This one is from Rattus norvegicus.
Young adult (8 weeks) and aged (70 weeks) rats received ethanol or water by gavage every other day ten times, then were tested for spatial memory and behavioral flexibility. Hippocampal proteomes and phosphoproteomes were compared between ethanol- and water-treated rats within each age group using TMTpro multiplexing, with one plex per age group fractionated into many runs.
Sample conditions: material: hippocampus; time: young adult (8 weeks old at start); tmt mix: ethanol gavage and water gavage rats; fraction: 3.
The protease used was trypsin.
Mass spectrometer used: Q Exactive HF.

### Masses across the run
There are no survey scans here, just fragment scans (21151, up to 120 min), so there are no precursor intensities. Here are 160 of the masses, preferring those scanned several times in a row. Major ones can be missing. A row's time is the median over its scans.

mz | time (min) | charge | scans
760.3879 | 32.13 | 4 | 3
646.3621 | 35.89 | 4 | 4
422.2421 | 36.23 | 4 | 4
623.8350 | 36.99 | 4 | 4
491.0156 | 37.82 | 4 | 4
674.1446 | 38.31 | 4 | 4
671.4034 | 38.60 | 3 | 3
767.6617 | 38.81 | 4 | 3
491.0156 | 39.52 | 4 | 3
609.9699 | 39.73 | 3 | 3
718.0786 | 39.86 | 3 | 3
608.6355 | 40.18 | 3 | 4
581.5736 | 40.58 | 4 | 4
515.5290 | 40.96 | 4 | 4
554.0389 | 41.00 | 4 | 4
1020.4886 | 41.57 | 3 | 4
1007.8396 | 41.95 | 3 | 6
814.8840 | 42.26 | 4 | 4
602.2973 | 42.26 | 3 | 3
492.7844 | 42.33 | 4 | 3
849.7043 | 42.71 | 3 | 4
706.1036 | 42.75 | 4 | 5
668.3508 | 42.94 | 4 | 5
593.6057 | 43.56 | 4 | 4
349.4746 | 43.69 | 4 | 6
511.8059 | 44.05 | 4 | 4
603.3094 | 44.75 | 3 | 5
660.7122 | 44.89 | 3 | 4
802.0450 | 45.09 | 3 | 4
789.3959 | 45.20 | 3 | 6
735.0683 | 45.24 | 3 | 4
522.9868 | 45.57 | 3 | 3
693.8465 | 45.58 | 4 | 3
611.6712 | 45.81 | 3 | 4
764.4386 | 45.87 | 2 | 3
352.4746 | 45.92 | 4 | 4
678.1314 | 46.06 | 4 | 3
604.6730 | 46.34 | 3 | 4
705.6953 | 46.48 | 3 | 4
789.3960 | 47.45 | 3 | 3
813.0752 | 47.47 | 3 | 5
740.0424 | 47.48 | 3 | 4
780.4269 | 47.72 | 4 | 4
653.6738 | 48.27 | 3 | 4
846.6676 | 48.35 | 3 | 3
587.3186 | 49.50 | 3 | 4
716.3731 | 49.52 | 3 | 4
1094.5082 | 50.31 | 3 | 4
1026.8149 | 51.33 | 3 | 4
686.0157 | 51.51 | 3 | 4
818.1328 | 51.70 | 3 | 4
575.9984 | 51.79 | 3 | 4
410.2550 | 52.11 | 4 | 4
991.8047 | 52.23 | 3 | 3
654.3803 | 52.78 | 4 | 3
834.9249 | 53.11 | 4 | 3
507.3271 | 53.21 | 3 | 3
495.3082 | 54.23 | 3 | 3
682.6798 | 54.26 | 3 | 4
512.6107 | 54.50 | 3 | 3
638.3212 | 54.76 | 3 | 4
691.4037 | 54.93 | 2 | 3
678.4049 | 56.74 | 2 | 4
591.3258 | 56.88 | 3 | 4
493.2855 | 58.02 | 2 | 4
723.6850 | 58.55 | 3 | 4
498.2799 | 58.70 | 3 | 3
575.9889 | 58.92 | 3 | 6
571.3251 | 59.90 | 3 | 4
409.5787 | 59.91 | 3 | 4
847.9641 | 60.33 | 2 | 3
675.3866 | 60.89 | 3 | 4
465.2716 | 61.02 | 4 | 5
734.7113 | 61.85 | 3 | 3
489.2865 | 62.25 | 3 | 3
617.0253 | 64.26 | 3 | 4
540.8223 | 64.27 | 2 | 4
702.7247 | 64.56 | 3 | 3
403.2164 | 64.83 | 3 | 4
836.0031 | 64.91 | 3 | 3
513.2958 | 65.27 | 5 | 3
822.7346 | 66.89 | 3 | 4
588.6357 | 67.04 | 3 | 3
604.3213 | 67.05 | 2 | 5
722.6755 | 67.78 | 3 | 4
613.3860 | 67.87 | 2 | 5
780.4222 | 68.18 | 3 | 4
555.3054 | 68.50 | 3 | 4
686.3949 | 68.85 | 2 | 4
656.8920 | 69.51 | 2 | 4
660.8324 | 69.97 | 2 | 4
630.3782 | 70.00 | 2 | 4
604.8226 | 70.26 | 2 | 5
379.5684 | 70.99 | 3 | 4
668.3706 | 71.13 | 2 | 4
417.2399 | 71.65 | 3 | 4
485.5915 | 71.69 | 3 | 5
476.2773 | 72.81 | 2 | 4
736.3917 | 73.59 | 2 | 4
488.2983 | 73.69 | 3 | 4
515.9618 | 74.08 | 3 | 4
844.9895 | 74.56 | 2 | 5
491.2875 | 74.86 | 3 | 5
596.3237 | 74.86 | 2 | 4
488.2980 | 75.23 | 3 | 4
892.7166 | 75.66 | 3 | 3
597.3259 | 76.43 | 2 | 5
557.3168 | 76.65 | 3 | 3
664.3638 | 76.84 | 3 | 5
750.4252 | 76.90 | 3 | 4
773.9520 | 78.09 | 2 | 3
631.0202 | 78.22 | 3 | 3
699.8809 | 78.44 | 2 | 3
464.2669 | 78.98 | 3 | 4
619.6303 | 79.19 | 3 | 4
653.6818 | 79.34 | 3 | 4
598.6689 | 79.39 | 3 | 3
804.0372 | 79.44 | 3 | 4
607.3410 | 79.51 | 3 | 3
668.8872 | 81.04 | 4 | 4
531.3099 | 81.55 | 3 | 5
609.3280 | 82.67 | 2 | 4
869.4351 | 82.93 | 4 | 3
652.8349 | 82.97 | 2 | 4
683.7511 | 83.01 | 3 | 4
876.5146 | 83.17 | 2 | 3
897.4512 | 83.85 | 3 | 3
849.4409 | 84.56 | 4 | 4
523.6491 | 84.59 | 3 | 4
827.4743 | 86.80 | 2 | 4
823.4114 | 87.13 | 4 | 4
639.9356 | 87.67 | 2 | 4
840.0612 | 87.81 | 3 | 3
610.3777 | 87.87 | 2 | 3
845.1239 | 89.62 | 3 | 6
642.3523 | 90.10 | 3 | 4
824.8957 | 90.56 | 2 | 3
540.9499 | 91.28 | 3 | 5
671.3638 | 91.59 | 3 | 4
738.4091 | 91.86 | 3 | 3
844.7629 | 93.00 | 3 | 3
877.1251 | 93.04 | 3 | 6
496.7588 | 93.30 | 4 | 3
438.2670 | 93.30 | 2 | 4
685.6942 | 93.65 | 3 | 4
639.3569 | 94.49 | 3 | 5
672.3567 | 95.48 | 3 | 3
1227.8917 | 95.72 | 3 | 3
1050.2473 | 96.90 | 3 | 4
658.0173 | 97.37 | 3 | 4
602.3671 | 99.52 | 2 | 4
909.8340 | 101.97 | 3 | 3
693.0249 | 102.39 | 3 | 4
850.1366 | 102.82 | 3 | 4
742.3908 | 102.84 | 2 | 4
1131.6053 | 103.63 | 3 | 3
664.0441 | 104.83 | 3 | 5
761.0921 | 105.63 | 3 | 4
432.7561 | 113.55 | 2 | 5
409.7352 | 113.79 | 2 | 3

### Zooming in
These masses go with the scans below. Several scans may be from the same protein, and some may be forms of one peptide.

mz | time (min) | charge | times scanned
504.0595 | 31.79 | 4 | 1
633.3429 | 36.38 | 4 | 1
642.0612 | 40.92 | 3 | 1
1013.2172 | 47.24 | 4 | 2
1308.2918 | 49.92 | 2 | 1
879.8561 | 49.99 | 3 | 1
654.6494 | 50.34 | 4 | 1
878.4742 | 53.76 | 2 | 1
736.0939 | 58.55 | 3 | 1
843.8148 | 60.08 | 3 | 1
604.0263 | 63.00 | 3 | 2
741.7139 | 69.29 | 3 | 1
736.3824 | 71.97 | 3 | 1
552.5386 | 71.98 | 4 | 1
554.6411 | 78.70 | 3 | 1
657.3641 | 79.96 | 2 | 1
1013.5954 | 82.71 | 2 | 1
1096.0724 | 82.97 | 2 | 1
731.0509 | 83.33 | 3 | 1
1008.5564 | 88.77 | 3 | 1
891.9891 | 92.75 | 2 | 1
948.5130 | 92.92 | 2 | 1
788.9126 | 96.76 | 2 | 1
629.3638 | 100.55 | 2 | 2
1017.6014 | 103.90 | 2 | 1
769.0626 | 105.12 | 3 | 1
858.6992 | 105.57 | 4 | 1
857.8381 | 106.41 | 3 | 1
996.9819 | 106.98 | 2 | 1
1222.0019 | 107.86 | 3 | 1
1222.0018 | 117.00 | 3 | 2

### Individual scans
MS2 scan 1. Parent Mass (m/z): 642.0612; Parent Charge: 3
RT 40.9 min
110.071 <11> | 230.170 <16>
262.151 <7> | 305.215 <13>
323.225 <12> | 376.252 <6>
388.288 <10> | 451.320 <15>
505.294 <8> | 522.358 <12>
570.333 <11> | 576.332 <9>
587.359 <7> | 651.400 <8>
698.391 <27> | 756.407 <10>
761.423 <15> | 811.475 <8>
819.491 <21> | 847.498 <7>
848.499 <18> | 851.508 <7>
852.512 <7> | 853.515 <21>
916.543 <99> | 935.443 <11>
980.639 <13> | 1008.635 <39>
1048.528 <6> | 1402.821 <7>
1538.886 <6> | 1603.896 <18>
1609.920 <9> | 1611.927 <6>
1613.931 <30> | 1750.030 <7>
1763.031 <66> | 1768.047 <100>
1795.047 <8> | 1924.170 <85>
Assignments:
- y1 +K[TMTpro], 451.320
- y2 +A, 522.358
- y3 +E, 651.400
- y5 +PA, 819.491
- y6 +P, 916.543
- b1 +[TMTpro]-A, 376.252
- b2 +E, 505.294
- b3 +A, 576.332
- b4 +K[TMTpro], 1008.635
- b8, 1402.821
- a4, 980.639
- p, 1924.170
- tag ion, 305.215
Candidate peptides:
1. [TMTpro]-AEAK[TMTpro]PPAEAK[TMTpro] (confidence 99%)
From: Neurofilament heavy polypeptide (Nefh, P16884)

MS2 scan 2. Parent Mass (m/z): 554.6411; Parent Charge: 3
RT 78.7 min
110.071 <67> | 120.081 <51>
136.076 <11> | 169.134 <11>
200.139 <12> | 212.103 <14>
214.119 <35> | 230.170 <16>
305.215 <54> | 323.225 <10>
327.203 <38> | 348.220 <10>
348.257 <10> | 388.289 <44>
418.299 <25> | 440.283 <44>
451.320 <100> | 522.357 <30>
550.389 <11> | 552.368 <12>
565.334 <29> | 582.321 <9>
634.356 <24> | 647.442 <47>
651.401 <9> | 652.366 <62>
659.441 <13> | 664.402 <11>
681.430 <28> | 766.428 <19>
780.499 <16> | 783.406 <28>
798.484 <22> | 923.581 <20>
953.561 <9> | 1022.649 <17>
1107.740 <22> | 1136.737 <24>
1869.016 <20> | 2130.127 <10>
Assignments:
- y1 +K[TMTpro], 451.320
- y2 +A, 522.357
- y3 +E, 651.401
- y4 +D, 766.428
- b1 +[TMTpro]-I, 418.299
- b2 +M[Oxidation], 565.334
- b3 +S, 652.366
- b4 +M, 783.406
- b3-H2O, 634.356
- tag ion, 305.215
Candidate peptides:
1. [TMTpro]-IM[Oxidation]SMIDEAK[TMTpro] (confidence 99%)
From: Apolipoprotein A-I (Apoa1, P04639)

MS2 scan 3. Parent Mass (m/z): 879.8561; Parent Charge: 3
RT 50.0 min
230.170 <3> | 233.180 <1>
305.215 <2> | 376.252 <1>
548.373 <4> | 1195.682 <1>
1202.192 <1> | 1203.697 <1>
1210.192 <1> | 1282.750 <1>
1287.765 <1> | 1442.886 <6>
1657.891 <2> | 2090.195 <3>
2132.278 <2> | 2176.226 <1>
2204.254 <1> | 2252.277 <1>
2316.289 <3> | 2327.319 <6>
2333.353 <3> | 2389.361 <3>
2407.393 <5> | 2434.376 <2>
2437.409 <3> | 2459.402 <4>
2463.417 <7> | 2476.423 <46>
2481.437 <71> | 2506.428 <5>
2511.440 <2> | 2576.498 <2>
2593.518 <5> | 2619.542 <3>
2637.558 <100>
Assignments: none made
Candidate peptides: no reliable match

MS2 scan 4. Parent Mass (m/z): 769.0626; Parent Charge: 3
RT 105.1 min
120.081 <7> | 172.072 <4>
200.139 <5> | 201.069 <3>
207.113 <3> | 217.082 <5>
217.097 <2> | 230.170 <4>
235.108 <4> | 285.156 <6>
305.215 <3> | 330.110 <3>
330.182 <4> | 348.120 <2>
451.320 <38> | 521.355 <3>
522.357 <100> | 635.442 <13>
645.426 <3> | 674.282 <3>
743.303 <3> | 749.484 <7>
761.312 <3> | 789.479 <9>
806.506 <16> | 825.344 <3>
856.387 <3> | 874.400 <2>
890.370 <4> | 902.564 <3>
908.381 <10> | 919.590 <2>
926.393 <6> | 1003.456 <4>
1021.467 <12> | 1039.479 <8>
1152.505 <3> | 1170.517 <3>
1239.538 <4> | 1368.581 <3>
Assignments:
- y1 +K[TMTpro], 451.320
- y2 +A, 522.357
- y3 +I, 635.442
- y4 +N, 749.484
- y5 +G, 806.506
- y6 +L, 919.590
- b2 +FS, 235.108
- b7, 825.344
- b8 +T, 926.393
- b9 +L, 1039.479
- b10 +M, 1170.517
- y5-NH3, 789.479
- y6-NH3, 902.564
- b2-H2O, 217.097
- b3-H2O, 330.182
- b8-H2O, 908.381
- b9-H2O, 1021.467
- b10-H2O, 1152.505
- b11-H2O, 1239.538
- b12-H2O, 1368.581
- a2, 207.113
- int GN, 172.072
- int SE, 217.082
- int LGN, 285.156
- int MSE-H2O, 330.110
- int MSE, 348.120
- imm F, 120.081
- tag ion, 305.215
Candidate peptides:
1. FSLSC[Carbamidomethyl]TETLMSELGNIAK[TMTpro] (confidence 99%)
From: Guanine deaminase (Gda, Q9WTT6)

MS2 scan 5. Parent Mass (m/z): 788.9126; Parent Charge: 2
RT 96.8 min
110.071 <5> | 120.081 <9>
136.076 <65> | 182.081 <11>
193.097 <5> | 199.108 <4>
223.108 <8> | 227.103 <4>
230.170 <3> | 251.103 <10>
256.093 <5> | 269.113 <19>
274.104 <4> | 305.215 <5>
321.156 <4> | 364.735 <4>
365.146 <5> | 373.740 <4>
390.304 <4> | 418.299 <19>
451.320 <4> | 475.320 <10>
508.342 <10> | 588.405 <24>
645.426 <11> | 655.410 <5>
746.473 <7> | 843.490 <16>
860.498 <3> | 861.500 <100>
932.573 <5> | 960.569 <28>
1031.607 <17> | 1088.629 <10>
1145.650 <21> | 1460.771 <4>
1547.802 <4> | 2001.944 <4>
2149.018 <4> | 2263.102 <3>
Assignments:
- y1 +Y, 182.081
- y2 +S, 269.113
- b1 +[TMTpro]-I, 418.299
- b2 +G, 475.320
- b3 +L, 588.405
- b4 +G, 645.426
- b5 +T, 746.473
- b6 +D, 861.500
- b7 +V, 960.569
- b8 +A, 1031.607
- b9 +G, 1088.629
- b10 +G, 1145.650
- y2-H2O, 251.103
- b6-H2O, 843.490
- a1, 390.304
- a7, 932.573
- int GTD-H2O, 256.093
- int GTD, 274.104
- int GGYS, 365.146
- imm Y, 136.076
- tag ion, 305.215
Candidate peptides:
1. [TMTpro]-IGLGTDVAGGYSY (confidence 99%)
From: Guanine deaminase (Gda, Q9WTT6)

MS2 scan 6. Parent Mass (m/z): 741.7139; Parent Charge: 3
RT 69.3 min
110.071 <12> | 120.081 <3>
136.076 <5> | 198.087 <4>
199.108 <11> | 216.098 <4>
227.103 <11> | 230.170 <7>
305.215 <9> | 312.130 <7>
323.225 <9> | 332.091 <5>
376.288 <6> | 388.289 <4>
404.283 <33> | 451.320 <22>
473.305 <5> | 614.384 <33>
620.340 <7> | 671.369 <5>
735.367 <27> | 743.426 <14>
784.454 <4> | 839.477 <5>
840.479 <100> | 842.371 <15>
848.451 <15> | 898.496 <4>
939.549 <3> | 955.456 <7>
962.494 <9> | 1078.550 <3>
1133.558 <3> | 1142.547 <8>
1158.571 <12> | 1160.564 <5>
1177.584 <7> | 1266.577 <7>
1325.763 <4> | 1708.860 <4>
Assignments:
- y1 +K[TMTpro], 451.320
- y2 +Y, 614.384
- y3 +E, 743.426
- y4 +P, 840.479
- y5 +V, 939.549
- b1 +[TMTpro]-V, 404.283
- b4 +C[Carbamidomethyl]M[Dioxidation]D, 842.371
- b5 +L, 955.456
- b8-H2O, 1266.577
- a1, 376.288
- int NT-H2O, 198.087
- int PE-CO, 199.108
- int NT, 216.098
- int PE, 227.103
- imm Y, 136.076
- tag ion, 305.215
Candidate peptides:
1. [TMTpro]-VC[Carbamidomethyl]M[Dioxidation]DLNNTVPEYK[TMTpro] (confidence 90%)
From: Guanine deaminase (Gda, Q9WTT6)

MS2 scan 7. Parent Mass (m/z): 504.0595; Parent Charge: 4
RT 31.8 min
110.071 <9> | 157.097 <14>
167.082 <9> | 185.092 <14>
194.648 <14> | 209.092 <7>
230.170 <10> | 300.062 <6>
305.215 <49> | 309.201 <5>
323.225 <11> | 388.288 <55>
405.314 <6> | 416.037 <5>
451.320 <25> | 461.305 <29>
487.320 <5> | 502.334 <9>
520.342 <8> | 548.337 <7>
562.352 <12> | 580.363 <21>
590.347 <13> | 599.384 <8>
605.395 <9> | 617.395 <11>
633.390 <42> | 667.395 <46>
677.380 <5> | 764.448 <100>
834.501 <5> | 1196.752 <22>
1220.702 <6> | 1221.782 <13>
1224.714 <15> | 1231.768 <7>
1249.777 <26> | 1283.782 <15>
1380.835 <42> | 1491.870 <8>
Assignments:
- y1 +K[TMTpro], 451.320
- y2 +E, 580.363
- y3 +S, 667.395
- y4 +P, 764.448
- y5 +K[TMTpro], 1196.752
- y6 +S, 1283.782
- y7 +P, 1380.835
- b3 +AK[TMTpro]E, 633.390
- b6 +PSK[TMTpro], 1249.777
- y2-H2O, 562.352
- y8-H2O, 1491.870
- b2-NH3, 487.320
- b6-H2O, 1231.768
- a3, 605.395
- a6, 1221.782
- int PS-CO, 157.097
- int PS-H2O, 167.082
- int PS, 185.092
- int SK[TMTpro]-H2O, 502.334
- int SK[TMTpro], 520.342
- int PSK[TMTpro]-H2O, 599.384
- int PSK[TMTpro], 617.395
- tag ion, 305.215
Candidate peptides:
1. AK[TMTpro]EPSK[TMTpro]PSEK[TMTpro] (confidence 99%)
From: Neurofilament heavy polypeptide (Nefh, P16884)

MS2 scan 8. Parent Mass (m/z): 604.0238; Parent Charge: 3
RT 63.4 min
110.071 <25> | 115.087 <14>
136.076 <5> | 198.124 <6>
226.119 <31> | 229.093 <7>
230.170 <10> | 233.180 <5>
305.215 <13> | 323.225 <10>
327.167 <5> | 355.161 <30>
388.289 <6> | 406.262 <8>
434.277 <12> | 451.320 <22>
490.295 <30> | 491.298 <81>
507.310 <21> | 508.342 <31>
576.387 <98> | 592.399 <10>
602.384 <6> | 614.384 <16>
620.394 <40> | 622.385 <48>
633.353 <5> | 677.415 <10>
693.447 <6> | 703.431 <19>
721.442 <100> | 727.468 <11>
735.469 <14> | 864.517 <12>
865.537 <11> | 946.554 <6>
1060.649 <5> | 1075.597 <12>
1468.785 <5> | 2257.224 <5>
Assignments:
- y1 +K[TMTpro], 451.320
- y2 +G, 508.342
- y3 +N, 622.385
- y4 +I, 735.469
- y5 +E, 864.517
- b1 +[TMTpro]-T, 406.262
- b2 +T, 507.310
- b3 +I, 620.394
- b4 +T, 721.442
- b6 +PQ, 946.554
- b7 +E, 1075.597
- b3-H2O, 602.384
- b4-H2O, 703.431
- a3, 592.399
- a4, 693.447
- int PQ-CO, 198.124
- int PQ, 226.119
- int TPQ, 327.167
- int PQE, 355.161
- tag ion, 305.215
Candidate peptides:
1. [TMTpro]-TTITPQEINGK[TMTpro] (confidence 99%)
From: Alpha-actinin-1 (Actn1, Q9Z1P2)

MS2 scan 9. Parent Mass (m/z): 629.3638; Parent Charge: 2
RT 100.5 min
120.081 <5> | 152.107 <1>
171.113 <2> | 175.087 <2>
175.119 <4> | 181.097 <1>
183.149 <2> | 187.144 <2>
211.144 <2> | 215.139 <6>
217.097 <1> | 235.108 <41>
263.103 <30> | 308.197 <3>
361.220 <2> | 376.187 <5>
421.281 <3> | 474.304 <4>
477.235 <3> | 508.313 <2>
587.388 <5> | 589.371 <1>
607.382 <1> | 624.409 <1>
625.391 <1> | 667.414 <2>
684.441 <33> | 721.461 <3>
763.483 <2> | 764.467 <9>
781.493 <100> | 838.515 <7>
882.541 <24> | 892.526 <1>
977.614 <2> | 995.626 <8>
Assignments: none made
Candidate peptides: no confident match

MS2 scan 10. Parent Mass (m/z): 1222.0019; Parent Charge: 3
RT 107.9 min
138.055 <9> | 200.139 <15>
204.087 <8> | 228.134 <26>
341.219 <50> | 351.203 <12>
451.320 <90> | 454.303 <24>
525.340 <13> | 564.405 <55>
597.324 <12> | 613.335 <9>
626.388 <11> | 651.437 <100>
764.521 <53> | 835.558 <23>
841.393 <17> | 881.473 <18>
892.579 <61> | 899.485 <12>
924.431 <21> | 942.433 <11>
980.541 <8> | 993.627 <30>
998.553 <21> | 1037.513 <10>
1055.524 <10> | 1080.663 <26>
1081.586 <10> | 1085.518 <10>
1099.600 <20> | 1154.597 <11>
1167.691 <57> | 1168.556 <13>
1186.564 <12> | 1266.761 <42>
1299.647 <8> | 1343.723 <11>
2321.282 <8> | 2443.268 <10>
Assignments:
- y1 +K[TMTpro], 451.320
- y2 +L, 564.405
- y3 +S, 651.437
- y4 +L, 764.521
- y5 +A, 835.558
- y6 +G, 892.579
- y7 +T, 993.627
- y8 +S, 1080.663
- y9 +S, 1167.691
- y10 +V, 1266.761
- y20, 2321.282
- b2 +NI, 228.134
- b3 +L, 341.219
- b4 +I, 454.303
- b5 +A, 525.340
- b6 +T, 626.388
- b9 +GSE, 899.485
- b10 +V, 998.553
- b11 +T, 1099.600
- b13 +PF, 1343.723
- b9-H2O, 881.473
- b10-H2O, 980.541
- b11-H2O, 1081.586
- a2, 200.139
- int PGITID, 597.324
- int PFPGIT, 613.335
Candidate peptides:
1. NILIATGSEVTPFPGITIDEDTIVSSTGALSLK[TMTpro] (confidence 99%)
From: Dihydrolipoyl dehydrogenase, mitochondrial (Dld, Q6P6R2)

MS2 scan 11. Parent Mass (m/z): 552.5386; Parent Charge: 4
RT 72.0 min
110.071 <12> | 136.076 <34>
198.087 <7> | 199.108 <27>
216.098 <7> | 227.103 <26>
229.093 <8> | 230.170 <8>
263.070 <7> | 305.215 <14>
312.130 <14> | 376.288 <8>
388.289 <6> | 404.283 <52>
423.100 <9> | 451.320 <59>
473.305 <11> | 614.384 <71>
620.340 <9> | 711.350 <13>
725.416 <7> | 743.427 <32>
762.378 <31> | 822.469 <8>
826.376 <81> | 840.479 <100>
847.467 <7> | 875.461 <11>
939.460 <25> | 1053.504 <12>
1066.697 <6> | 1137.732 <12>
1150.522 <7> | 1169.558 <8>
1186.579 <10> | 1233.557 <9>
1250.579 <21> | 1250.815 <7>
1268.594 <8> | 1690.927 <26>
Relative to scan 6, this peptide measures about 15.99 Da lighter. Recurring here: scan 6's b1, y1, y2, y3 and y4. Moved by the same mass: that scan's b4 to 826.376, b5 to 939.460.
Assignments:
- y1 +K[TMTpro], 451.320
- y2 +Y, 614.384
- y3 +E, 743.427
- y4 +P, 840.479
- b1 +[TMTpro]-V, 404.283
- b3 +C[Carbamidomethyl]M[Oxidation], 711.350
- b4 +D, 826.376
- b5 +L, 939.460
- b6 +N, 1053.504
- b8 +NT, 1268.594
- y3-H2O, 725.416
- y4-H2O, 822.469
- b4-CH4SO, 762.378
- b5-CH4SO, 875.461
- b7-NH3, 1150.522
- b8-H2O, 1250.579
- a1, 376.288
- int NT-H2O, 198.087
- int PE-CO, 199.108
- int NT, 216.098
- int PE, 227.103
- int NN, 229.093
- int M[Oxidation]D, 263.070
- int C[Carbamidomethyl]M[Oxidation]D, 423.100
- imm Y, 136.076
- tag ion, 305.215
Candidate peptides:
1. [TMTpro]-VC[Carbamidomethyl]M[Oxidation]DLNNTVPEYK[TMTpro] (confidence 99%)
From: Guanine deaminase (Gda, Q9WTT6)

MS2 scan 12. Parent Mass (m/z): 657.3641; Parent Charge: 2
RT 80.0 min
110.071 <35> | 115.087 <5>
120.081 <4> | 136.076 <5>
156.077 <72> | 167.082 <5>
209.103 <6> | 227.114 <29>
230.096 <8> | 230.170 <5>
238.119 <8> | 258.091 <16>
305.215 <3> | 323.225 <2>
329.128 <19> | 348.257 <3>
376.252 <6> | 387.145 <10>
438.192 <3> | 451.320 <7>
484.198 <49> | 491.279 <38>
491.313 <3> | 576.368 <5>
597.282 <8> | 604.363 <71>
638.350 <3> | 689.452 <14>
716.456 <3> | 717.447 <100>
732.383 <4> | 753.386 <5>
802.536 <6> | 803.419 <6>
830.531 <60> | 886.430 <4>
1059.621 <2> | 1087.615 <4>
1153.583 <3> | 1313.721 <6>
Assignments:
- y1 +H, 156.077
- y2 +A, 227.114
- y3 +C[Carbamidomethyl], 387.145
- y4 +P, 484.198
- y5 +L, 597.282
- b1 +[TMTpro]-A, 376.252
- b2 +D, 491.279
- b3 +L, 604.363
- b4 +I, 717.447
- b5 +L, 830.531
- b7 +PC[Carbamidomethyl], 1087.615
- y2-H2O, 209.103
- a1, 348.257
- a3, 576.368
- a4, 689.452
- a5, 802.536
- a7, 1059.621
- p, 1313.721
- int PC[Carbamidomethyl]-CO, 230.096
- int PC[Carbamidomethyl], 258.091
- int PC[Carbamidomethyl]A, 329.128
- imm H, 110.071
- tag ion, 305.215
Candidate peptides:
1. [TMTpro]-ADLILPC[Carbamidomethyl]AH (confidence 99%)
From: RING finger protein 141 (Rnf141, Q6IV57)

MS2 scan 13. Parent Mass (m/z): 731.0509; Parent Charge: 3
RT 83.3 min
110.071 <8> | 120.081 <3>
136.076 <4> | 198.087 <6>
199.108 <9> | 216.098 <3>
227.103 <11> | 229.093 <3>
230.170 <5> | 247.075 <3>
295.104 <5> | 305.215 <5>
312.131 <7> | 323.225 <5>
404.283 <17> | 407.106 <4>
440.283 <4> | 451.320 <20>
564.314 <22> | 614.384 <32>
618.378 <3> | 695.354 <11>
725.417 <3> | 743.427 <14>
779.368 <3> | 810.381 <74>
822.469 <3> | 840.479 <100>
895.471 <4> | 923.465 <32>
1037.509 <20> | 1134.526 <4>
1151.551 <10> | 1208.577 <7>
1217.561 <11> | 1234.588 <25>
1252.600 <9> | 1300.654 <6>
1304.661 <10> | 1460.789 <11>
Relative to scan 11, the neutral mass is about 15.99 Da lighter. Recurring here: scan 11's b1, y1, y2, y3 and y4. Shifted by that mass: that scan's b3 to 695.354, b4 to 810.381, b5 to 923.465, b6 to 1037.509, b8 to 1252.600.
Assignments:
- y1 +K[TMTpro], 451.320
- y2 +Y, 614.384
- y3 +E, 743.427
- y4 +P, 840.479
- b1 +[TMTpro]-V, 404.283
- b2 +C[Carbamidomethyl], 564.314
- b3 +M, 695.354
- b4 +D, 810.381
- b5 +L, 923.465
- b6 +N, 1037.509
- b7 +N, 1151.551
- b8 +T, 1252.600
- y3-H2O, 725.417
- y4-H2O, 822.469
- b7-NH3, 1134.526
- b8-H2O, 1234.588
- a5, 895.471
- int NT-H2O, 198.087
- int PE-CO, 199.108
- int NT, 216.098
- int PE, 227.103
- int NN, 229.093
- int MD, 247.075
- int C[Carbamidomethyl]MD, 407.106
- imm Y, 136.076
- tag ion, 305.215
Candidate peptides:
1. [TMTpro]-VC[Carbamidomethyl]MDLNNTVPEYK[TMTpro] (confidence 99%)
From: Guanine deaminase (Gda, Q9WTT6)

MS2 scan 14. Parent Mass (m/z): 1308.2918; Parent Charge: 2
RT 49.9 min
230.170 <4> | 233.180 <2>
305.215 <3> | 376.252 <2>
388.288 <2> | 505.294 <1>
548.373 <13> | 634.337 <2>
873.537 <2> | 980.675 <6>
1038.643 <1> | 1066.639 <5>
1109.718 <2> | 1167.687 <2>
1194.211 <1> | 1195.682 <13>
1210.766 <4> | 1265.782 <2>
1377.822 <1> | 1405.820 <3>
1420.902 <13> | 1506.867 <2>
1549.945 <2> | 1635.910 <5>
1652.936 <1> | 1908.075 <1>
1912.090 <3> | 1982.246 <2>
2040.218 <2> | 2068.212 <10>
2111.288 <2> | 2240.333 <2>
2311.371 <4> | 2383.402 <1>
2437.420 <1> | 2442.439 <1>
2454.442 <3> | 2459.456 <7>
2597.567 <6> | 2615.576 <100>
Assignments:
- y2 +PK[TMTpro], 548.373
- y3 +K[TMTpro], 980.675
- y4 +E, 1109.718
- y5 +T, 1210.766
- y7 +PL, 1420.902
- y8 +E, 1549.945
- y9 +K[TMTpro], 1982.246
- y10 +E, 2111.288
- y11 +E, 2240.333
- b1 +[TMTpro]-A, 376.252
- b2 +E, 505.294
- b3 +E, 634.337
- b4 +K[TMTpro], 1066.639
- b5 +E, 1195.682
- b7 +PL, 1405.820
- b8 +T, 1506.867
- b9 +E, 1635.910
- b10 +K[TMTpro], 2068.212
- a4, 1038.643
- a5, 1167.687
- a7, 1377.822
- a10, 2040.218
- p, 2615.576
- int PLTEK[TMTpro], 873.537
- tag ion, 305.215
Candidate peptides:
1. [TMTpro]-AEEK[TMTpro]EPLTEK[TMTpro]PK[TMTpro] (confidence 99%)
From: Neurofilament heavy polypeptide (Nefh, P16884)

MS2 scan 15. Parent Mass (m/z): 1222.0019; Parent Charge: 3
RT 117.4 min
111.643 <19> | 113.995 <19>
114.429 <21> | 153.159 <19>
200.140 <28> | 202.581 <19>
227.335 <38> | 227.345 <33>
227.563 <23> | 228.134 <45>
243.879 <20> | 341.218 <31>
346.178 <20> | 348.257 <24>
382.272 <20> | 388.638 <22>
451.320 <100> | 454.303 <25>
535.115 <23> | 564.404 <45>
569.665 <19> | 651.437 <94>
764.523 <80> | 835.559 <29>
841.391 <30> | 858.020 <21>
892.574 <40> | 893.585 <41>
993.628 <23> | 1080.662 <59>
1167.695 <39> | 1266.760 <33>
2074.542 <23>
The same precursor as scan 10, but 10 min later. The peaks in common include that scan's y3, y4, y5, y6, y7, y8, y9 and y10.
Assignments:
- y1 +K[TMTpro], 451.320
- y2 +L, 564.404
- y3 +S, 651.437
- y4 +L, 764.523
- y5 +A, 835.559
- y6 +G, 892.574
- y7 +T, 993.628
- y8 +S, 1080.662
- y9 +S, 1167.695
- y10 +V, 1266.760
- b2 +NI, 228.134
- b3 +L, 341.218
- b4 +I, 454.303
- a2, 200.140
- int TPF, 346.178
- y6+i, 893.585
Candidate peptides:
1. NILIATGSEVTPFPGITIDEDTIVSSTGALSLK[TMTpro] (confidence 90%)
From: Dihydrolipoyl dehydrogenase, mitochondrial (Dld, Q6P6R2)

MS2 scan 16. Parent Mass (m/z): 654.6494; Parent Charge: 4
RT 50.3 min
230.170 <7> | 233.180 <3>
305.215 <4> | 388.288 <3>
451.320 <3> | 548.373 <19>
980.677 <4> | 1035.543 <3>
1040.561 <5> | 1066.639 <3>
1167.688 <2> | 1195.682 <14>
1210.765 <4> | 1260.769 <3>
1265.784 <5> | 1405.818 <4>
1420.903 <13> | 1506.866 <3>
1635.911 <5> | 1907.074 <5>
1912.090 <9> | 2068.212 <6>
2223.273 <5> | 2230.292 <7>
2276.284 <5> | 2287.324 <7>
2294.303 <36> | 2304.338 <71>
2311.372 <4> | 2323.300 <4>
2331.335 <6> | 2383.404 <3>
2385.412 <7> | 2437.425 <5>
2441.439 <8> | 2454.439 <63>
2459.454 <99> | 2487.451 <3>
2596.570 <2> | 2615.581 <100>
Same neutral mass as scan 14, in a different charge state and at about the same time. Recurring here: scan 14's b7, b8, b9, b10, y2, y3, y5 and y7.
Assignments:
- y1 +K[TMTpro], 451.320
- y2 +P, 548.373
- y3 +K[TMTpro], 980.677
- y5 +TE, 1210.765
- y7 +PL, 1420.903
- b4, 1066.639
- b5 +E, 1195.682
- b7 +PL, 1405.818
- b8 +T, 1506.866
- b9 +E, 1635.911
- b10 +K[TMTpro], 2068.212
- a5, 1167.688
- p, 2615.581
- tag ion, 305.215
Candidate peptides:
1. [TMTpro]-AEEK[TMTpro]EPLTEK[TMTpro]PK[TMTpro] (confidence 90%)
From: Neurofilament heavy polypeptide (Nefh, P16884)

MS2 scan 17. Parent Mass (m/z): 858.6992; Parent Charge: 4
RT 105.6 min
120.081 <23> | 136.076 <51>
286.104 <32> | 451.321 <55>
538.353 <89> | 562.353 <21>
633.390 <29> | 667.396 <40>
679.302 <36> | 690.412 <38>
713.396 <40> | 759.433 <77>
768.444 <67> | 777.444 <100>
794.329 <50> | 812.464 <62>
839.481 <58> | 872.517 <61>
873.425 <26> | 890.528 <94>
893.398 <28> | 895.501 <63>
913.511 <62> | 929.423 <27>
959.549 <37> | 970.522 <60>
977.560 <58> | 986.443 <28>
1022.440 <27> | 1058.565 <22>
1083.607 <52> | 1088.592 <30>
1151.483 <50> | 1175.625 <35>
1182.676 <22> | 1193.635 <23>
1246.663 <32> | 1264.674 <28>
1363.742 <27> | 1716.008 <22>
Assignments:
- y1 +K[TMTpro], 451.321
- y2 +S, 538.353
- y3 +E, 667.396
- y4 +T, 768.444
- y5 +A, 839.481
- y6 +M, 970.522
- y7 +I, 1083.607
- y8 +V, 1182.676
- b3 +[TMTpro]-GLS, 562.353
- b4 +A, 633.390
- b5 +G, 690.412
- b6 +S, 777.444
- b7 +L, 890.528
- b8 +S, 977.560
- b10 +ES, 1193.635
- b11 +A, 1264.674
- b12 +V, 1363.742
- b6-H2O, 759.433
- b7-H2O, 872.517
- b8-H2O, 959.549
- b9-H2O, 1088.592
- b10-H2O, 1175.625
- b11-H2O, 1246.663
Candidate peptides:
1. [TMTpro]-GLSAGSLSESAVGPVEAC[Carbamidomethyl]C[Carbamidomethyl]LVIMATESK[TMTpro] (confidence 99%)
From: CCM2 scaffold protein (Ccm2, A0A8I5ZT10)

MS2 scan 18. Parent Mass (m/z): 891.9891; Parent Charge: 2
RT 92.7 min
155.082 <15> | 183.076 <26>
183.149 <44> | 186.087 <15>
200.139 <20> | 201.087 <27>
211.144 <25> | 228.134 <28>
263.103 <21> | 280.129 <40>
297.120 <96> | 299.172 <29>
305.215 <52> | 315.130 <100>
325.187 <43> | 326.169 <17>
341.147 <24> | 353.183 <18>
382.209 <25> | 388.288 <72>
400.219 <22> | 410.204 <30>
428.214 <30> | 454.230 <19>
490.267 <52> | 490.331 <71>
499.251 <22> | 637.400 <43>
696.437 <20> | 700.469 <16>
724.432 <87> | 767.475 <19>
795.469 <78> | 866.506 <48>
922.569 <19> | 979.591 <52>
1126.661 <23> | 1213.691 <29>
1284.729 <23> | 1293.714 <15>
Assignments:
- y2 +NF, 280.129
- y4 +PI, 490.267
- y5 +K[TMTpro], 922.569
- y6 +G, 979.591
- y7 +F, 1126.661
- y8 +S, 1213.691
- y9 +A, 1284.729
- b2 +EA, 201.087
- b3 +N, 315.130
- b4 +L, 428.214
- b5 +A, 499.251
- b10, 1293.714
- y2-NH3, 263.103
- b2-H2O, 183.076
- b3-H2O, 297.120
- b4-H2O, 410.204
- a4, 400.219
- int PI-CO, 183.149
- int AN, 186.087
- int NL-CO, 200.139
- int PI, 211.144
- int NL, 228.134
- int ANL, 299.172
- int PIN, 325.187
- int GK[TMTpro], 490.331
- int FGK[TMTpro], 637.400
- int GK[TMTpro]PI, 700.469
- int SFGK[TMTpro], 724.432
- tag ion, 305.215
Candidate peptides:
1. EANLAASFGK[TMTpro]PINF (confidence 99%)
From: Dihydrolipoyl dehydrogenase, mitochondrial (Dld, Q6P6R2)

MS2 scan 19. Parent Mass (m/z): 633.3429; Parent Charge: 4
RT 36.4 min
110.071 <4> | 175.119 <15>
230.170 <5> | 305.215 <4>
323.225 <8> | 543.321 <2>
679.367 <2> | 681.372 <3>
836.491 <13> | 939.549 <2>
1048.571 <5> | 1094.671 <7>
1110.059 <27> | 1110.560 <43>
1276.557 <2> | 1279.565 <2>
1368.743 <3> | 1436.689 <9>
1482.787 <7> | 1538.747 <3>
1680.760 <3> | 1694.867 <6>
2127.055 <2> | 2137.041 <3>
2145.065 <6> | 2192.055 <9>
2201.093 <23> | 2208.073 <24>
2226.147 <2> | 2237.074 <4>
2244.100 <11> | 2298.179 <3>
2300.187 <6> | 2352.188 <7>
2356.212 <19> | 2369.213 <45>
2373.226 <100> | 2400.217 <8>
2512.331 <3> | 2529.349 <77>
Assignments:
- y1 +R, 175.119
- y4 +NK[TMTpro]D, 836.491
- y6 +PD, 1048.571
- y9 +C[Carbamidomethyl]NN, 1436.689
- y11 +ED, 1680.760
- b4, 1094.671
- b6 +C[Carbamidomethyl]N, 1368.743
- b7 +N, 1482.787
- b9 +PD, 1694.867
- tag ion, 305.215
Candidate peptides:
1. [TMTpro]-LK[TMTpro]EDC[Carbamidomethyl]NNPDNK[TMTpro]DR (confidence 99%)
From: SH3 domain-binding protein 4 (Sh3bp4, Q9JJS5)

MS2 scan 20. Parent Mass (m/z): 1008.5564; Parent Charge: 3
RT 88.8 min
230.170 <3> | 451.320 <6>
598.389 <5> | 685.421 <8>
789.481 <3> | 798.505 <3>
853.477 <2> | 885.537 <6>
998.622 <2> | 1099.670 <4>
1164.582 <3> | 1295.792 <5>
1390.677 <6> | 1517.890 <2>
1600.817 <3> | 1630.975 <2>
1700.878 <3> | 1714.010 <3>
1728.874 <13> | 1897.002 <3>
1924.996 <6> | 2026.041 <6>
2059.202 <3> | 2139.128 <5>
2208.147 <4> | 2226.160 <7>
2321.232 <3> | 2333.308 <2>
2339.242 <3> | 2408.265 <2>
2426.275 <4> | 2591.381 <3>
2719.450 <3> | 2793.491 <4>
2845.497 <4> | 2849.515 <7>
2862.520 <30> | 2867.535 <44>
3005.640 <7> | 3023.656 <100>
Assignments:
- y1 +K[TMTpro], 451.320
- y2 +F, 598.389
- y3 +S, 685.421
- y4 +L, 798.505
- y5 +S, 885.537
- y6 +L, 998.622
- y7 +T, 1099.670
- y9 +PV, 1295.792
- y18, 2333.308
- y20 +EE, 2591.381
- b7, 1164.582
- b9 +PE, 1390.677
- b11 +PI, 1600.817
- b12 +Q, 1728.874
- b14 +PV, 1924.996
- b15 +T, 2026.041
- b16 +L, 2139.128
- b17 +S, 2226.160
- b18 +L, 2339.242
- b19 +S, 2426.275
- b17-H2O, 2208.147
- b18-H2O, 2321.232
- b19-H2O, 2408.265
- a12, 1700.878
- a14, 1897.002
- p, 3023.656
Candidate peptides:
1. [TMTpro]-QEESTERPEPIQPVTLSLSFK[TMTpro] (confidence 99%)
From: Selenocysteine-specific elongation factor (Eefsec, A0A8I6AN39)

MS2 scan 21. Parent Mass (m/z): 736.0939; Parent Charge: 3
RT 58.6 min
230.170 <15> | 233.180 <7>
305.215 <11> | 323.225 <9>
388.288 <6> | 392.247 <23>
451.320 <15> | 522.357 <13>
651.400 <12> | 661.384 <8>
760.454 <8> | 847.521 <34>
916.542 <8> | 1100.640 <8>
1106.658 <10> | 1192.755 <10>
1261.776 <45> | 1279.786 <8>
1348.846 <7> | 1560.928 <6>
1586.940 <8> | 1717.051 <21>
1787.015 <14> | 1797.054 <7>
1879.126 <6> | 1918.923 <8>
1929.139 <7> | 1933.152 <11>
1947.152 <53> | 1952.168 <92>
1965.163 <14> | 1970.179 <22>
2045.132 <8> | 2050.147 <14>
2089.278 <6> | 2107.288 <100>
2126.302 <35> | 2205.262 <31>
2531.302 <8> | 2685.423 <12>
Assignments:
- y1 +K[TMTpro], 451.320
- y2 +A, 522.357
- y3 +E, 651.400
- y5 +PV, 847.521
- b1 +[TMTpro]-S, 392.247
- b4 +PAT, 661.384
- b5 +V, 760.454
- b6 +K[TMTpro], 1192.755
- y6-H3PO4, 916.542
- y7-H3PO4, 1348.846
- y11-H3PO4, 1717.051
- b7-H3PO4, 1261.776
- b10-H3PO4, 1586.940
- tag ion, 305.215
Candidate peptides:
1. [TMTpro]-SPATVK[TMTpro]S[Phospho]PVEAK[TMTpro] (confidence 98%)
From: Neurofilament heavy polypeptide (Nefh, P16884)

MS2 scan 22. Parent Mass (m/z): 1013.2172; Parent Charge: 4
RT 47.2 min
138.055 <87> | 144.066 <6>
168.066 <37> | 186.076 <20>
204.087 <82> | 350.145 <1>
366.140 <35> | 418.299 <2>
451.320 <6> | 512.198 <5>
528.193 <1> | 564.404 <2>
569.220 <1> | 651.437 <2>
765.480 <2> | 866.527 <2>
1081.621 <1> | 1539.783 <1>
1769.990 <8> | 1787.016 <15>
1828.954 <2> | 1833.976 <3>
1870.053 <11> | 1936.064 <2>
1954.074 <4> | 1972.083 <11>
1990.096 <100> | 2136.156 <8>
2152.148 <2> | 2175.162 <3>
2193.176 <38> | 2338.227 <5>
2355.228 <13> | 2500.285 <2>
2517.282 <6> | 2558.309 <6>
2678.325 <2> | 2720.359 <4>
Assignments:
- y1 +K[TMTpro], 451.320
- y2 +L, 564.404
- y3 +S, 651.437
- y4 +N, 765.480
- y5 +T, 866.527
- y7 +SQ, 1081.621
- b1 +[TMTpro]-L, 418.299
- ox HexNAc fragment, 138.055
- ox HexNAc fragment, 144.066
- ox HexNAc-2H2O, 168.066
- ox HexNAc-H2O, 186.076
- ox HexNAc, 204.087
- ox HexHexNAc, 366.140
- ox HexHexNAcFuc, 512.198
- ox Hex2HexNAc, 528.193
- Y0, 1787.016
- Y1, 1990.096
- Y1+Fuc, 2136.156
- Y2, 2193.176
- Y3, 2355.228
- Y4, 2517.282
Candidate peptides:
1. [TMTpro]-LNSSSQTNSLK[TMTpro], glycosylated (about 2263 Da of glycan, composition uncertain) (confidence 90%)
From: Neuronal pentraxin-1 (Nptx1, P47971)

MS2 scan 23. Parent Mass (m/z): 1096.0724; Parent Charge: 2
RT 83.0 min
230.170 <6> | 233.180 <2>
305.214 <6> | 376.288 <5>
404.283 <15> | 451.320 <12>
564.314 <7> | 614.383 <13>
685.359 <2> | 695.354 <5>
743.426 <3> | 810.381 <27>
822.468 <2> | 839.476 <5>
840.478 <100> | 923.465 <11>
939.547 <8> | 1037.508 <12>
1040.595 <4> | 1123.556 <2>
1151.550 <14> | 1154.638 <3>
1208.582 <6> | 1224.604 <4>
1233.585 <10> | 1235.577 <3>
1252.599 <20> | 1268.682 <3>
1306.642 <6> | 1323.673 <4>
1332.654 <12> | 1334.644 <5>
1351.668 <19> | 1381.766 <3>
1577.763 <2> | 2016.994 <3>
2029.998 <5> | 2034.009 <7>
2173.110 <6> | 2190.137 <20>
Same neutral mass as scan 13, in a different charge state and at about the same time. Recurring here: that scan's b5, b6, b7, b8, y1, y2, y3 and y4.
Assignments:
- y1 +K[TMTpro], 451.320
- y2 +Y, 614.383
- y3 +E, 743.426
- y4 +P, 840.478
- y5 +V, 939.547
- y6 +T, 1040.595
- y7 +N, 1154.638
- y8 +N, 1268.682
- y9 +L, 1381.766
- b1 +[TMTpro]-V, 404.283
- b2 +C[Carbamidomethyl], 564.314
- b3 +M, 695.354
- b4 +D, 810.381
- b5 +L, 923.465
- b6 +N, 1037.508
- b7 +N, 1151.550
- b8 +T, 1252.599
- b9 +V, 1351.668
- b11 +PE, 1577.763
- y4-H2O, 822.468
- b8-NH3, 1235.577
- b9-NH3, 1334.644
- a1, 376.288
- a7, 1123.556
- a8, 1224.604
- a9, 1323.673
- tag ion, 305.214
Candidate peptides:
1. [TMTpro]-VC[Carbamidomethyl]MDLNNTVPEYK[TMTpro] (confidence 99%)
From: Guanine deaminase (Gda, Q9WTT6)

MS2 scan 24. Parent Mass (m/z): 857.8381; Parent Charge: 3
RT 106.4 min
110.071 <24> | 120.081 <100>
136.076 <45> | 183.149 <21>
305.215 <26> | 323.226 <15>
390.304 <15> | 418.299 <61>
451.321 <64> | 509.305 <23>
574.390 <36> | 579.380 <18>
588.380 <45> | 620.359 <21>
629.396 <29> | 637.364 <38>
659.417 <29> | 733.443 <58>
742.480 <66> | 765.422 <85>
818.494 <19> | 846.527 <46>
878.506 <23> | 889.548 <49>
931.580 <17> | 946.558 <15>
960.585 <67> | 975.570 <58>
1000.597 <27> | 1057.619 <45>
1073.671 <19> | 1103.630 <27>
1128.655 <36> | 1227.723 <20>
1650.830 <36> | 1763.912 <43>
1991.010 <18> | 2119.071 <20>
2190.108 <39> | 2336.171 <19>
Assignments:
- y1 +K[TMTpro], 451.321
- y2 +H, 588.380
- y3 +A, 659.417
- y6 +PML, 1000.597
- y7 +G, 1057.619
- y8 +A, 1128.655
- y9 +V, 1227.723
- b1 +[TMTpro]-I, 418.299
- b3 +PN, 629.396
- b4 +I, 742.480
- b5 +F, 889.548
- b6 +A, 960.585
- b7 +I, 1073.671
- a1, 390.304
- imm H, 110.071
- imm F, 120.081
- tag ion, 305.215
Candidate peptides:
1. [TMTpro]-IPNIFAIGDVVAGPMLAHK[TMTpro] (confidence 99%)
From: Dihydrolipoyl dehydrogenase, mitochondrial (Dld, Q6P6R2)

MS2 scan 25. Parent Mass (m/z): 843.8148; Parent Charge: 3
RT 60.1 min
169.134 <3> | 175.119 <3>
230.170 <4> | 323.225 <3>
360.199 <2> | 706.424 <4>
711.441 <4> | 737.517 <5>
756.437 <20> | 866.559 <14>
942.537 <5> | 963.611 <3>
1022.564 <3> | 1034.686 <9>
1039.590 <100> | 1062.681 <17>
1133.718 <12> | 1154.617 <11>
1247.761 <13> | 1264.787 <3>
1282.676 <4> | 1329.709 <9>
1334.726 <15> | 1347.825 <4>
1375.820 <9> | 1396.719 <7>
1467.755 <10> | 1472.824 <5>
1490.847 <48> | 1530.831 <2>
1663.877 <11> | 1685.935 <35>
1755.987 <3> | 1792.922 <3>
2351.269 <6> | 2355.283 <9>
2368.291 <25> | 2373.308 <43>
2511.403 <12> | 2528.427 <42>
Assignments:
- y1 +R, 175.119
- y3 +QG, 360.199
- y7, 756.437
- y9 +VS, 942.537
- y10 +P, 1039.590
- y11 +D, 1154.617
- y12 +Q, 1282.676
- y13 +N, 1396.719
- y14 +A, 1467.755
- y16 +PV, 1663.877
- y17 +E, 1792.922
- b1 +[TMTpro]-K[TMTpro], 737.517
- b2 +E, 866.559
- b3 +P, 963.611
- b4 +V, 1062.681
- b5 +A, 1133.718
- b6 +N, 1247.761
- b7 +Q, 1375.820
- b8 +D, 1490.847
- y10-NH3, 1022.564
- b8-H2O, 1472.824
- b11-H2O, 1755.987
- a4, 1034.686
- a7, 1347.825
Candidate peptides:
1. [TMTpro]-K[TMTpro]EPVANQDPVSPSLVQGR (confidence 99%)
From: Muscarinic acetylcholine receptor M2 (Chrm2, P10980)

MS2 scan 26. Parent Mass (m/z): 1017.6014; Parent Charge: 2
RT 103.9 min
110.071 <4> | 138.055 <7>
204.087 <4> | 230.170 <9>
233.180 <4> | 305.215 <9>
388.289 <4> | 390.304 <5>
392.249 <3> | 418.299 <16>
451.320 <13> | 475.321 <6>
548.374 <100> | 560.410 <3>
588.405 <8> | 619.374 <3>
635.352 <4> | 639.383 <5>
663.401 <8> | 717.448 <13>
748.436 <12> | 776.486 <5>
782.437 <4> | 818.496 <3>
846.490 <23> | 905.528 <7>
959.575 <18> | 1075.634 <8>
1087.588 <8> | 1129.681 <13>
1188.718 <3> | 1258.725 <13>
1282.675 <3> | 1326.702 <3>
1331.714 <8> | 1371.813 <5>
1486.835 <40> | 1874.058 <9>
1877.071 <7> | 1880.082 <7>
Assignments:
- y1 +K[TMTpro], 451.320
- y2 +P, 548.374
- y3 +D, 663.401
- y4 +L, 776.486
- y5 +E, 905.528
- y7 +GI, 1075.634
- y8 +L, 1188.718
- b1 +[TMTpro]-L, 418.299
- b2 +G, 475.321
- b3 +L, 588.405
- b4 +E, 717.448
- b5 +E, 846.490
- b6 +L, 959.575
- b8 +GI, 1129.681
- b9 +E, 1258.725
- b10 +L, 1371.813
- b11 +D, 1486.835
- a1, 390.304
- a3, 560.410
- a5, 818.496
- tag ion, 305.215
Candidate peptides:
1. [TMTpro]-LGLEELGIELDPK[TMTpro] (confidence 99%)
From: Dihydrolipoyl dehydrogenase, mitochondrial (Dld, Q6P6R2)

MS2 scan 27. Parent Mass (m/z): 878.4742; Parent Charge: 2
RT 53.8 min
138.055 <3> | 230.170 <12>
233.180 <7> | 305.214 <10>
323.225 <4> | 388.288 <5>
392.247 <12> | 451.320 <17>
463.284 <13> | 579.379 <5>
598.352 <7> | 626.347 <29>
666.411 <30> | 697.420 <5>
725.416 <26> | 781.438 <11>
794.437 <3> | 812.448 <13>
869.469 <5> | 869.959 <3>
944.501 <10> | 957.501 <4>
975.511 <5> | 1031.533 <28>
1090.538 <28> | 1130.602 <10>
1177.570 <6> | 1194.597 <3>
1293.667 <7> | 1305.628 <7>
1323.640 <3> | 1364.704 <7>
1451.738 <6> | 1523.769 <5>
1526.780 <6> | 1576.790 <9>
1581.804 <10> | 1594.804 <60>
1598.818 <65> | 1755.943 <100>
Assignments:
- y1 +K[TMTpro], 451.320
- y2 +Q, 579.379
- y3 +S, 666.411
- y4 +D, 781.438
- y5 +Y, 944.501
- y6 +S, 1031.533
- y7 +V, 1130.602
- y8 +Y, 1293.667
- y9 +A, 1364.704
- b1 +[TMTpro]-S, 392.247
- b2 +A, 463.284
- b3 +Y, 626.347
- b4 +V, 725.416
- b5 +S, 812.448
- b6 +Y, 975.511
- b7 +D, 1090.538
- b8 +S, 1177.570
- b9 +Q, 1305.628
- b5-H2O, 794.437
- b6-H2O, 957.501
- a3, 598.352
- a4, 697.420
- p-H2O^2, 869.469
- p-NH3^2, 869.959
- p, 1755.943
- tag ion, 305.214
Candidate peptides:
1. [TMTpro]-SAYVSYDSQK[TMTpro] (confidence 99%)
From: Transmembrane protein 106B (Tmem106b, Q6AYA5)

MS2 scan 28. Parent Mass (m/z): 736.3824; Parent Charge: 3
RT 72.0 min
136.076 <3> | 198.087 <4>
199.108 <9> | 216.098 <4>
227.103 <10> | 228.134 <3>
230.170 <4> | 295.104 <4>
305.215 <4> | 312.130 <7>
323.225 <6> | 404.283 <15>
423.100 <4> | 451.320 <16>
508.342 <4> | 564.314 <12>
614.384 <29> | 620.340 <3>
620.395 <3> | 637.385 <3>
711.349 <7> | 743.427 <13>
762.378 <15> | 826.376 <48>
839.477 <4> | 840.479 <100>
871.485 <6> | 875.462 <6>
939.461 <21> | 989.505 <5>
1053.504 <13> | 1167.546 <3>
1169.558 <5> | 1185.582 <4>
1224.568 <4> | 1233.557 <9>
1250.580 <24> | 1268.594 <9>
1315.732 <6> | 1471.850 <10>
Same neutral mass as scan 11, at another charge and at about the same time. Shared peaks include that scan's b4, b5, b6, b8, y1, y2, y3 and y4.
Assignments:
- y1 +K[TMTpro], 451.320
- y2 +Y, 614.384
- y3 +E, 743.427
- y4 +P, 840.479
- b1 +[TMTpro]-V, 404.283
- b2 +C[Carbamidomethyl], 564.314
- b3 +M[Oxidation], 711.349
- b4 +D, 826.376
- b5 +L, 939.461
- b6 +N, 1053.504
- b7 +N, 1167.546
- b8 +T, 1268.594
- b4-CH4SO, 762.378
- b5-CH4SO, 875.462
- b6-CH4SO, 989.505
- b8-H2O, 1250.580
- int NT-H2O, 198.087
- int PE-CO, 199.108
- int NT, 216.098
- int PE, 227.103
- int LN, 228.134
- int C[Carbamidomethyl]M[Oxidation]D, 423.100
- imm Y, 136.076
- tag ion, 305.215
Candidate peptides:
1. [TMTpro]-VC[Carbamidomethyl]M[Oxidation]DLNNTVPEYK[TMTpro] (confidence 99%)
From: Guanine deaminase (Gda, Q9WTT6)

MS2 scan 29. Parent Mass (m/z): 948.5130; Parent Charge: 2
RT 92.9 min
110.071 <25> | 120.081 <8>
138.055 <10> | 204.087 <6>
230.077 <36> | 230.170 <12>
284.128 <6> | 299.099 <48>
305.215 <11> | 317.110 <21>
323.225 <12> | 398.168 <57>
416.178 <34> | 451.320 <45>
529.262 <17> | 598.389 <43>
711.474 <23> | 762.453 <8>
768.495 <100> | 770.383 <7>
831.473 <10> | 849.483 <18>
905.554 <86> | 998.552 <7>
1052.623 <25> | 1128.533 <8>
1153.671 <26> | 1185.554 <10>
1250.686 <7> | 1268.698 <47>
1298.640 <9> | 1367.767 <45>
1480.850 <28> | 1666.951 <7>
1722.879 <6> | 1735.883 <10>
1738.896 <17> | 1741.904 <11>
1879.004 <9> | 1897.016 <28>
Assignments:
- y1 +K[TMTpro], 451.320
- y2 +F, 598.389
- y3 +L, 711.474
- y4 +G, 768.495
- y5 +H, 905.554
- y6 +F, 1052.623
- y7 +T, 1153.671
- y8 +D, 1268.698
- y9 +V, 1367.767
- y10 +I, 1480.850
- y12 +SV, 1666.951
- b2 +ND, 230.077
- b3 +S, 317.110
- b4 +V, 416.178
- b5 +I, 529.262
- b10, 1128.533
- b11 +G, 1185.554
- b12 +L, 1298.640
- y8-H2O, 1250.686
- b3-H2O, 299.099
- b4-H2O, 398.168
- imm H, 110.071
- imm F, 120.081
- tag ion, 305.215
Candidate peptides:
1. NDSVIVDTFHGLFK[TMTpro] (confidence 99%)
From: Ubiquitin carboxyl-terminal hydrolase 4 (Usp4, B2GUZ1) (or a close relative)

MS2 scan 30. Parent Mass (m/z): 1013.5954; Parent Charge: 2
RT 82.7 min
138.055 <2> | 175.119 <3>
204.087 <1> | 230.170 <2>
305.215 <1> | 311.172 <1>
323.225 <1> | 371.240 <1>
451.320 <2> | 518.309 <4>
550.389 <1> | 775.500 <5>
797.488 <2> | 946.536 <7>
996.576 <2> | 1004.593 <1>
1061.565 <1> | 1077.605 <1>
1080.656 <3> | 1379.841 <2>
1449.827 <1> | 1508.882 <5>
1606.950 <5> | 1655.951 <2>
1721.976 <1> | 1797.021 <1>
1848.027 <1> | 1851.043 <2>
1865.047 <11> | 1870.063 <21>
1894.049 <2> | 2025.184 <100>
Assignments:
- y1 +R, 175.119
- y3 +PV, 371.240
- y4 +F, 518.309
- y8, 946.536
- y9 +D, 1061.565
- y11 +K[TMTpro]L, 1606.950
- b4, 1080.656
- b7 +TVV, 1379.841
- b8 +E, 1508.882
- b9 +F, 1655.951
- p-H2O^2, 1004.593
- tag ion, 305.215
Candidate peptides:
1. [TMTpro]-DK[TMTpro]LDTVVEFPVR (confidence 99%)
From: Ubiquitin carboxyl-terminal hydrolase 4 (Usp4, B2GUZ1)

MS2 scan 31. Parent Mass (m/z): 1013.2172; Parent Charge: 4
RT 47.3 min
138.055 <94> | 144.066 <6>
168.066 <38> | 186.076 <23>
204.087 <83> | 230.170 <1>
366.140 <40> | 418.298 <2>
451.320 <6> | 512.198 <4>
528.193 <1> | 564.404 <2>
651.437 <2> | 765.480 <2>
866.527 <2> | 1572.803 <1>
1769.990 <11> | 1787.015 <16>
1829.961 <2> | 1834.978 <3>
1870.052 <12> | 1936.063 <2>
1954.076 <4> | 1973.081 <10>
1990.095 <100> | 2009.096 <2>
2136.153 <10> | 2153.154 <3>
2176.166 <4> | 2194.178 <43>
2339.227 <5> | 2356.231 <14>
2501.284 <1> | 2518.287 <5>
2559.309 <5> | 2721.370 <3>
Assignments:
- y1 +K[TMTpro], 451.320
- y2 +L, 564.404
- y3 +S, 651.437
- y4 +N, 765.480
- y5 +T, 866.527
- b1 +[TMTpro]-L, 418.298
- ox HexNAc fragment, 138.055
- ox HexNAc fragment, 144.066
- ox HexNAc-2H2O, 168.066
- ox HexNAc-H2O, 186.076
- ox HexNAc, 204.087
- ox HexHexNAc, 366.140
- ox HexHexNAcFuc, 512.198
- ox Hex2HexNAc, 528.193
- Y0, 1787.015
- Y1, 1990.095
- Y1+Fuc, 2136.153
- Y2+Fuc, 2339.227
Candidate peptides:
1. [TMTpro]-LNSSSQTNSLK[TMTpro] carrying about 2263 Da of N-glycan of unsettled composition (confidence 90%)
From: Neuronal pentraxin-1 (Nptx1, P47971)

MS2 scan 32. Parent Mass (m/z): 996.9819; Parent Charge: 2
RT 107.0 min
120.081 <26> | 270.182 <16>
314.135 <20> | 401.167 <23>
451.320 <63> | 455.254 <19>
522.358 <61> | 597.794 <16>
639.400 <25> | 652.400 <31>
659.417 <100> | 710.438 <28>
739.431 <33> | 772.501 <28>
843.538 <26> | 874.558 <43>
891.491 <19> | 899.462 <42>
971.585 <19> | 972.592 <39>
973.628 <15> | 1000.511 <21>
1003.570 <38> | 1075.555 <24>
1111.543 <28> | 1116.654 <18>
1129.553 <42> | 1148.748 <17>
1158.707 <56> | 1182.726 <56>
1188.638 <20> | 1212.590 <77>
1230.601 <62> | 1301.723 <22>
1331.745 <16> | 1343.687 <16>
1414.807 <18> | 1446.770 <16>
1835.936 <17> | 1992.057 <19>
Assignments:
- b3 +[TMTpro]-FSL, 652.400
- b4 +S, 739.431
- b5 +C[Carbamidomethyl], 899.462
- b6 +T, 1000.511
- b7 +E, 1129.553
- b8 +T, 1230.601
- b9 +L, 1343.687
- b7-H2O, 1111.543
- b8-H2O, 1212.590
- imm F, 120.081
Candidate peptides:
1. [TMTpro]-FSLSC[Carbamidomethyl]TETLMSELGN (confidence 99%)
From: Guanine deaminase (Gda, Q9WTT6)

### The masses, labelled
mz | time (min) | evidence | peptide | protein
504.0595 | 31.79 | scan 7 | AK[TMTpro]EPSK[TMTpro]PSEK[TMTpro] | Nefh
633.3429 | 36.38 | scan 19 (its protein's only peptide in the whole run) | [TMTpro]-LK[TMTpro]EDC[Carbamidomethyl]NNPDNK[TMTpro]DR | Sh3bp4 (rests on one peptide)
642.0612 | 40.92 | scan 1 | [TMTpro]-AEAK[TMTpro]PPAEAK[TMTpro] | Nefh
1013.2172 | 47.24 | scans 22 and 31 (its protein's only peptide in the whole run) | [TMTpro]-LNSSSQTNSLK[TMTpro] carrying about 2263 Da of N-glycan of unsettled composition | Nptx1 (rests on one peptide)
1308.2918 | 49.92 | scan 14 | [TMTpro]-AEEK[TMTpro]EPLTEK[TMTpro]PK[TMTpro] | Nefh
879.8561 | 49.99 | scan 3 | unassigned | -
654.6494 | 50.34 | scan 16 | [TMTpro]-AEEK[TMTpro]EPLTEK[TMTpro]PK[TMTpro] | Nefh
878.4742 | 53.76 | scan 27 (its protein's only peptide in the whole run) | [TMTpro]-SAYVSYDSQK[TMTpro] | Tmem106b (rests on one peptide)
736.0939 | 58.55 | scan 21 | [TMTpro]-SPATVK[TMTpro]S[Phospho]PVEAK[TMTpro] | Nefh
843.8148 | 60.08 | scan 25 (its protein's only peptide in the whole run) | [TMTpro]-K[TMTpro]EPVANQDPVSPSLVQGR | Chrm2 (rests on one peptide)
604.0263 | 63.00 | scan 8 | [TMTpro]-TTITPQEINGK[TMTpro] | Actn1
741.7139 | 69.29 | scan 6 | [TMTpro]-VC[Carbamidomethyl]M[Dioxidation]DLNNTVPEYK[TMTpro] | Gda
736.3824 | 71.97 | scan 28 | [TMTpro]-VC[Carbamidomethyl]M[Oxidation]DLNNTVPEYK[TMTpro] | Gda
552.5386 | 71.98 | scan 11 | [TMTpro]-VC[Carbamidomethyl]M[Oxidation]DLNNTVPEYK[TMTpro] | Gda
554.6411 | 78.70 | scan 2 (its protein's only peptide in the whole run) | [TMTpro]-IM[Oxidation]SMIDEAK[TMTpro] | Apoa1 (rests on one peptide)
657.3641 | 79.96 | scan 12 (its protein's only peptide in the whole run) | [TMTpro]-ADLILPC[Carbamidomethyl]AH | Rnf141 (rests on one peptide)
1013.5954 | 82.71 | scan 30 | [TMTpro]-DK[TMTpro]LDTVVEFPVR | Usp4
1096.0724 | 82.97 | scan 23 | [TMTpro]-VC[Carbamidomethyl]MDLNNTVPEYK[TMTpro] | Gda
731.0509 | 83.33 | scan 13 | [TMTpro]-VC[Carbamidomethyl]MDLNNTVPEYK[TMTpro] | Gda
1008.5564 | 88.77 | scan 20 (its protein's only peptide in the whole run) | [TMTpro]-QEESTERPEPIQPVTLSLSFK[TMTpro] | Eefsec (rests on one peptide)
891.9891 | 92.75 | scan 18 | EANLAASFGK[TMTpro]PINF | Dld
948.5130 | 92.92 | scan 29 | NDSVIVDTFHGLFK[TMTpro] | Usp4 (or a close relative)
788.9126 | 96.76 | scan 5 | [TMTpro]-IGLGTDVAGGYSY | Gda
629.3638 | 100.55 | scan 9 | unassigned | -
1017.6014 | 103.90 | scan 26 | [TMTpro]-LGLEELGIELDPK[TMTpro] | Dld
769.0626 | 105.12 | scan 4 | FSLSC[Carbamidomethyl]TETLMSELGNIAK[TMTpro] | Gda
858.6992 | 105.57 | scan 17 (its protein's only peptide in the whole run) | [TMTpro]-GLSAGSLSESAVGPVEAC[Carbamidomethyl]C[Carbamidomethyl]LVIMATESK[TMTpro] | Ccm2 (rests on one peptide)
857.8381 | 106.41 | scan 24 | [TMTpro]-IPNIFAIGDVVAGPMLAHK[TMTpro] | Dld
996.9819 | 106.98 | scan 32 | [TMTpro]-FSLSC[Carbamidomethyl]TETLMSELGN | Gda
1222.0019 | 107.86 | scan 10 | NILIATGSEVTPFPGITIDEDTIVSSTGALSLK[TMTpro] | Dld
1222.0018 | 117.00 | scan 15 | NILIATGSEVTPFPGITIDEDTIVSSTGALSLK[TMTpro] | Dld

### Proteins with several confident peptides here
- Scans 1, 7, 14, 16 and 21: 4 peptides of Neurofilament heavy polypeptide (Nefh, P16884). These scans cover residues 648-659, 722-731, 924-935 and 979-988 of its 1072 residues.
- Scans 4, 5, 6, 11, 13, 23, 28 and 32: 4 peptides of Guanine deaminase (Gda, Q9WTT6). These scans cover residues 169-181, 214-231 and 325-337 of its 454 residues.
- Scans 10, 15, 18, 24 and 26: 4 peptides of Dihydrolipoyl dehydrogenase, mitochondrial (Dld, Q6P6R2). These scans cover residues 178-210, 322-334, 347-365 and 496-509 of its 509 residues.
- Scans 29 and 30: 2 peptides of Ubiquitin carboxyl-terminal hydrolase 4 (Usp4, B2GUZ1). These scans cover residues 443-456 and 834-845 of its 961 residues. 1 of the peptides could also come from a close relative.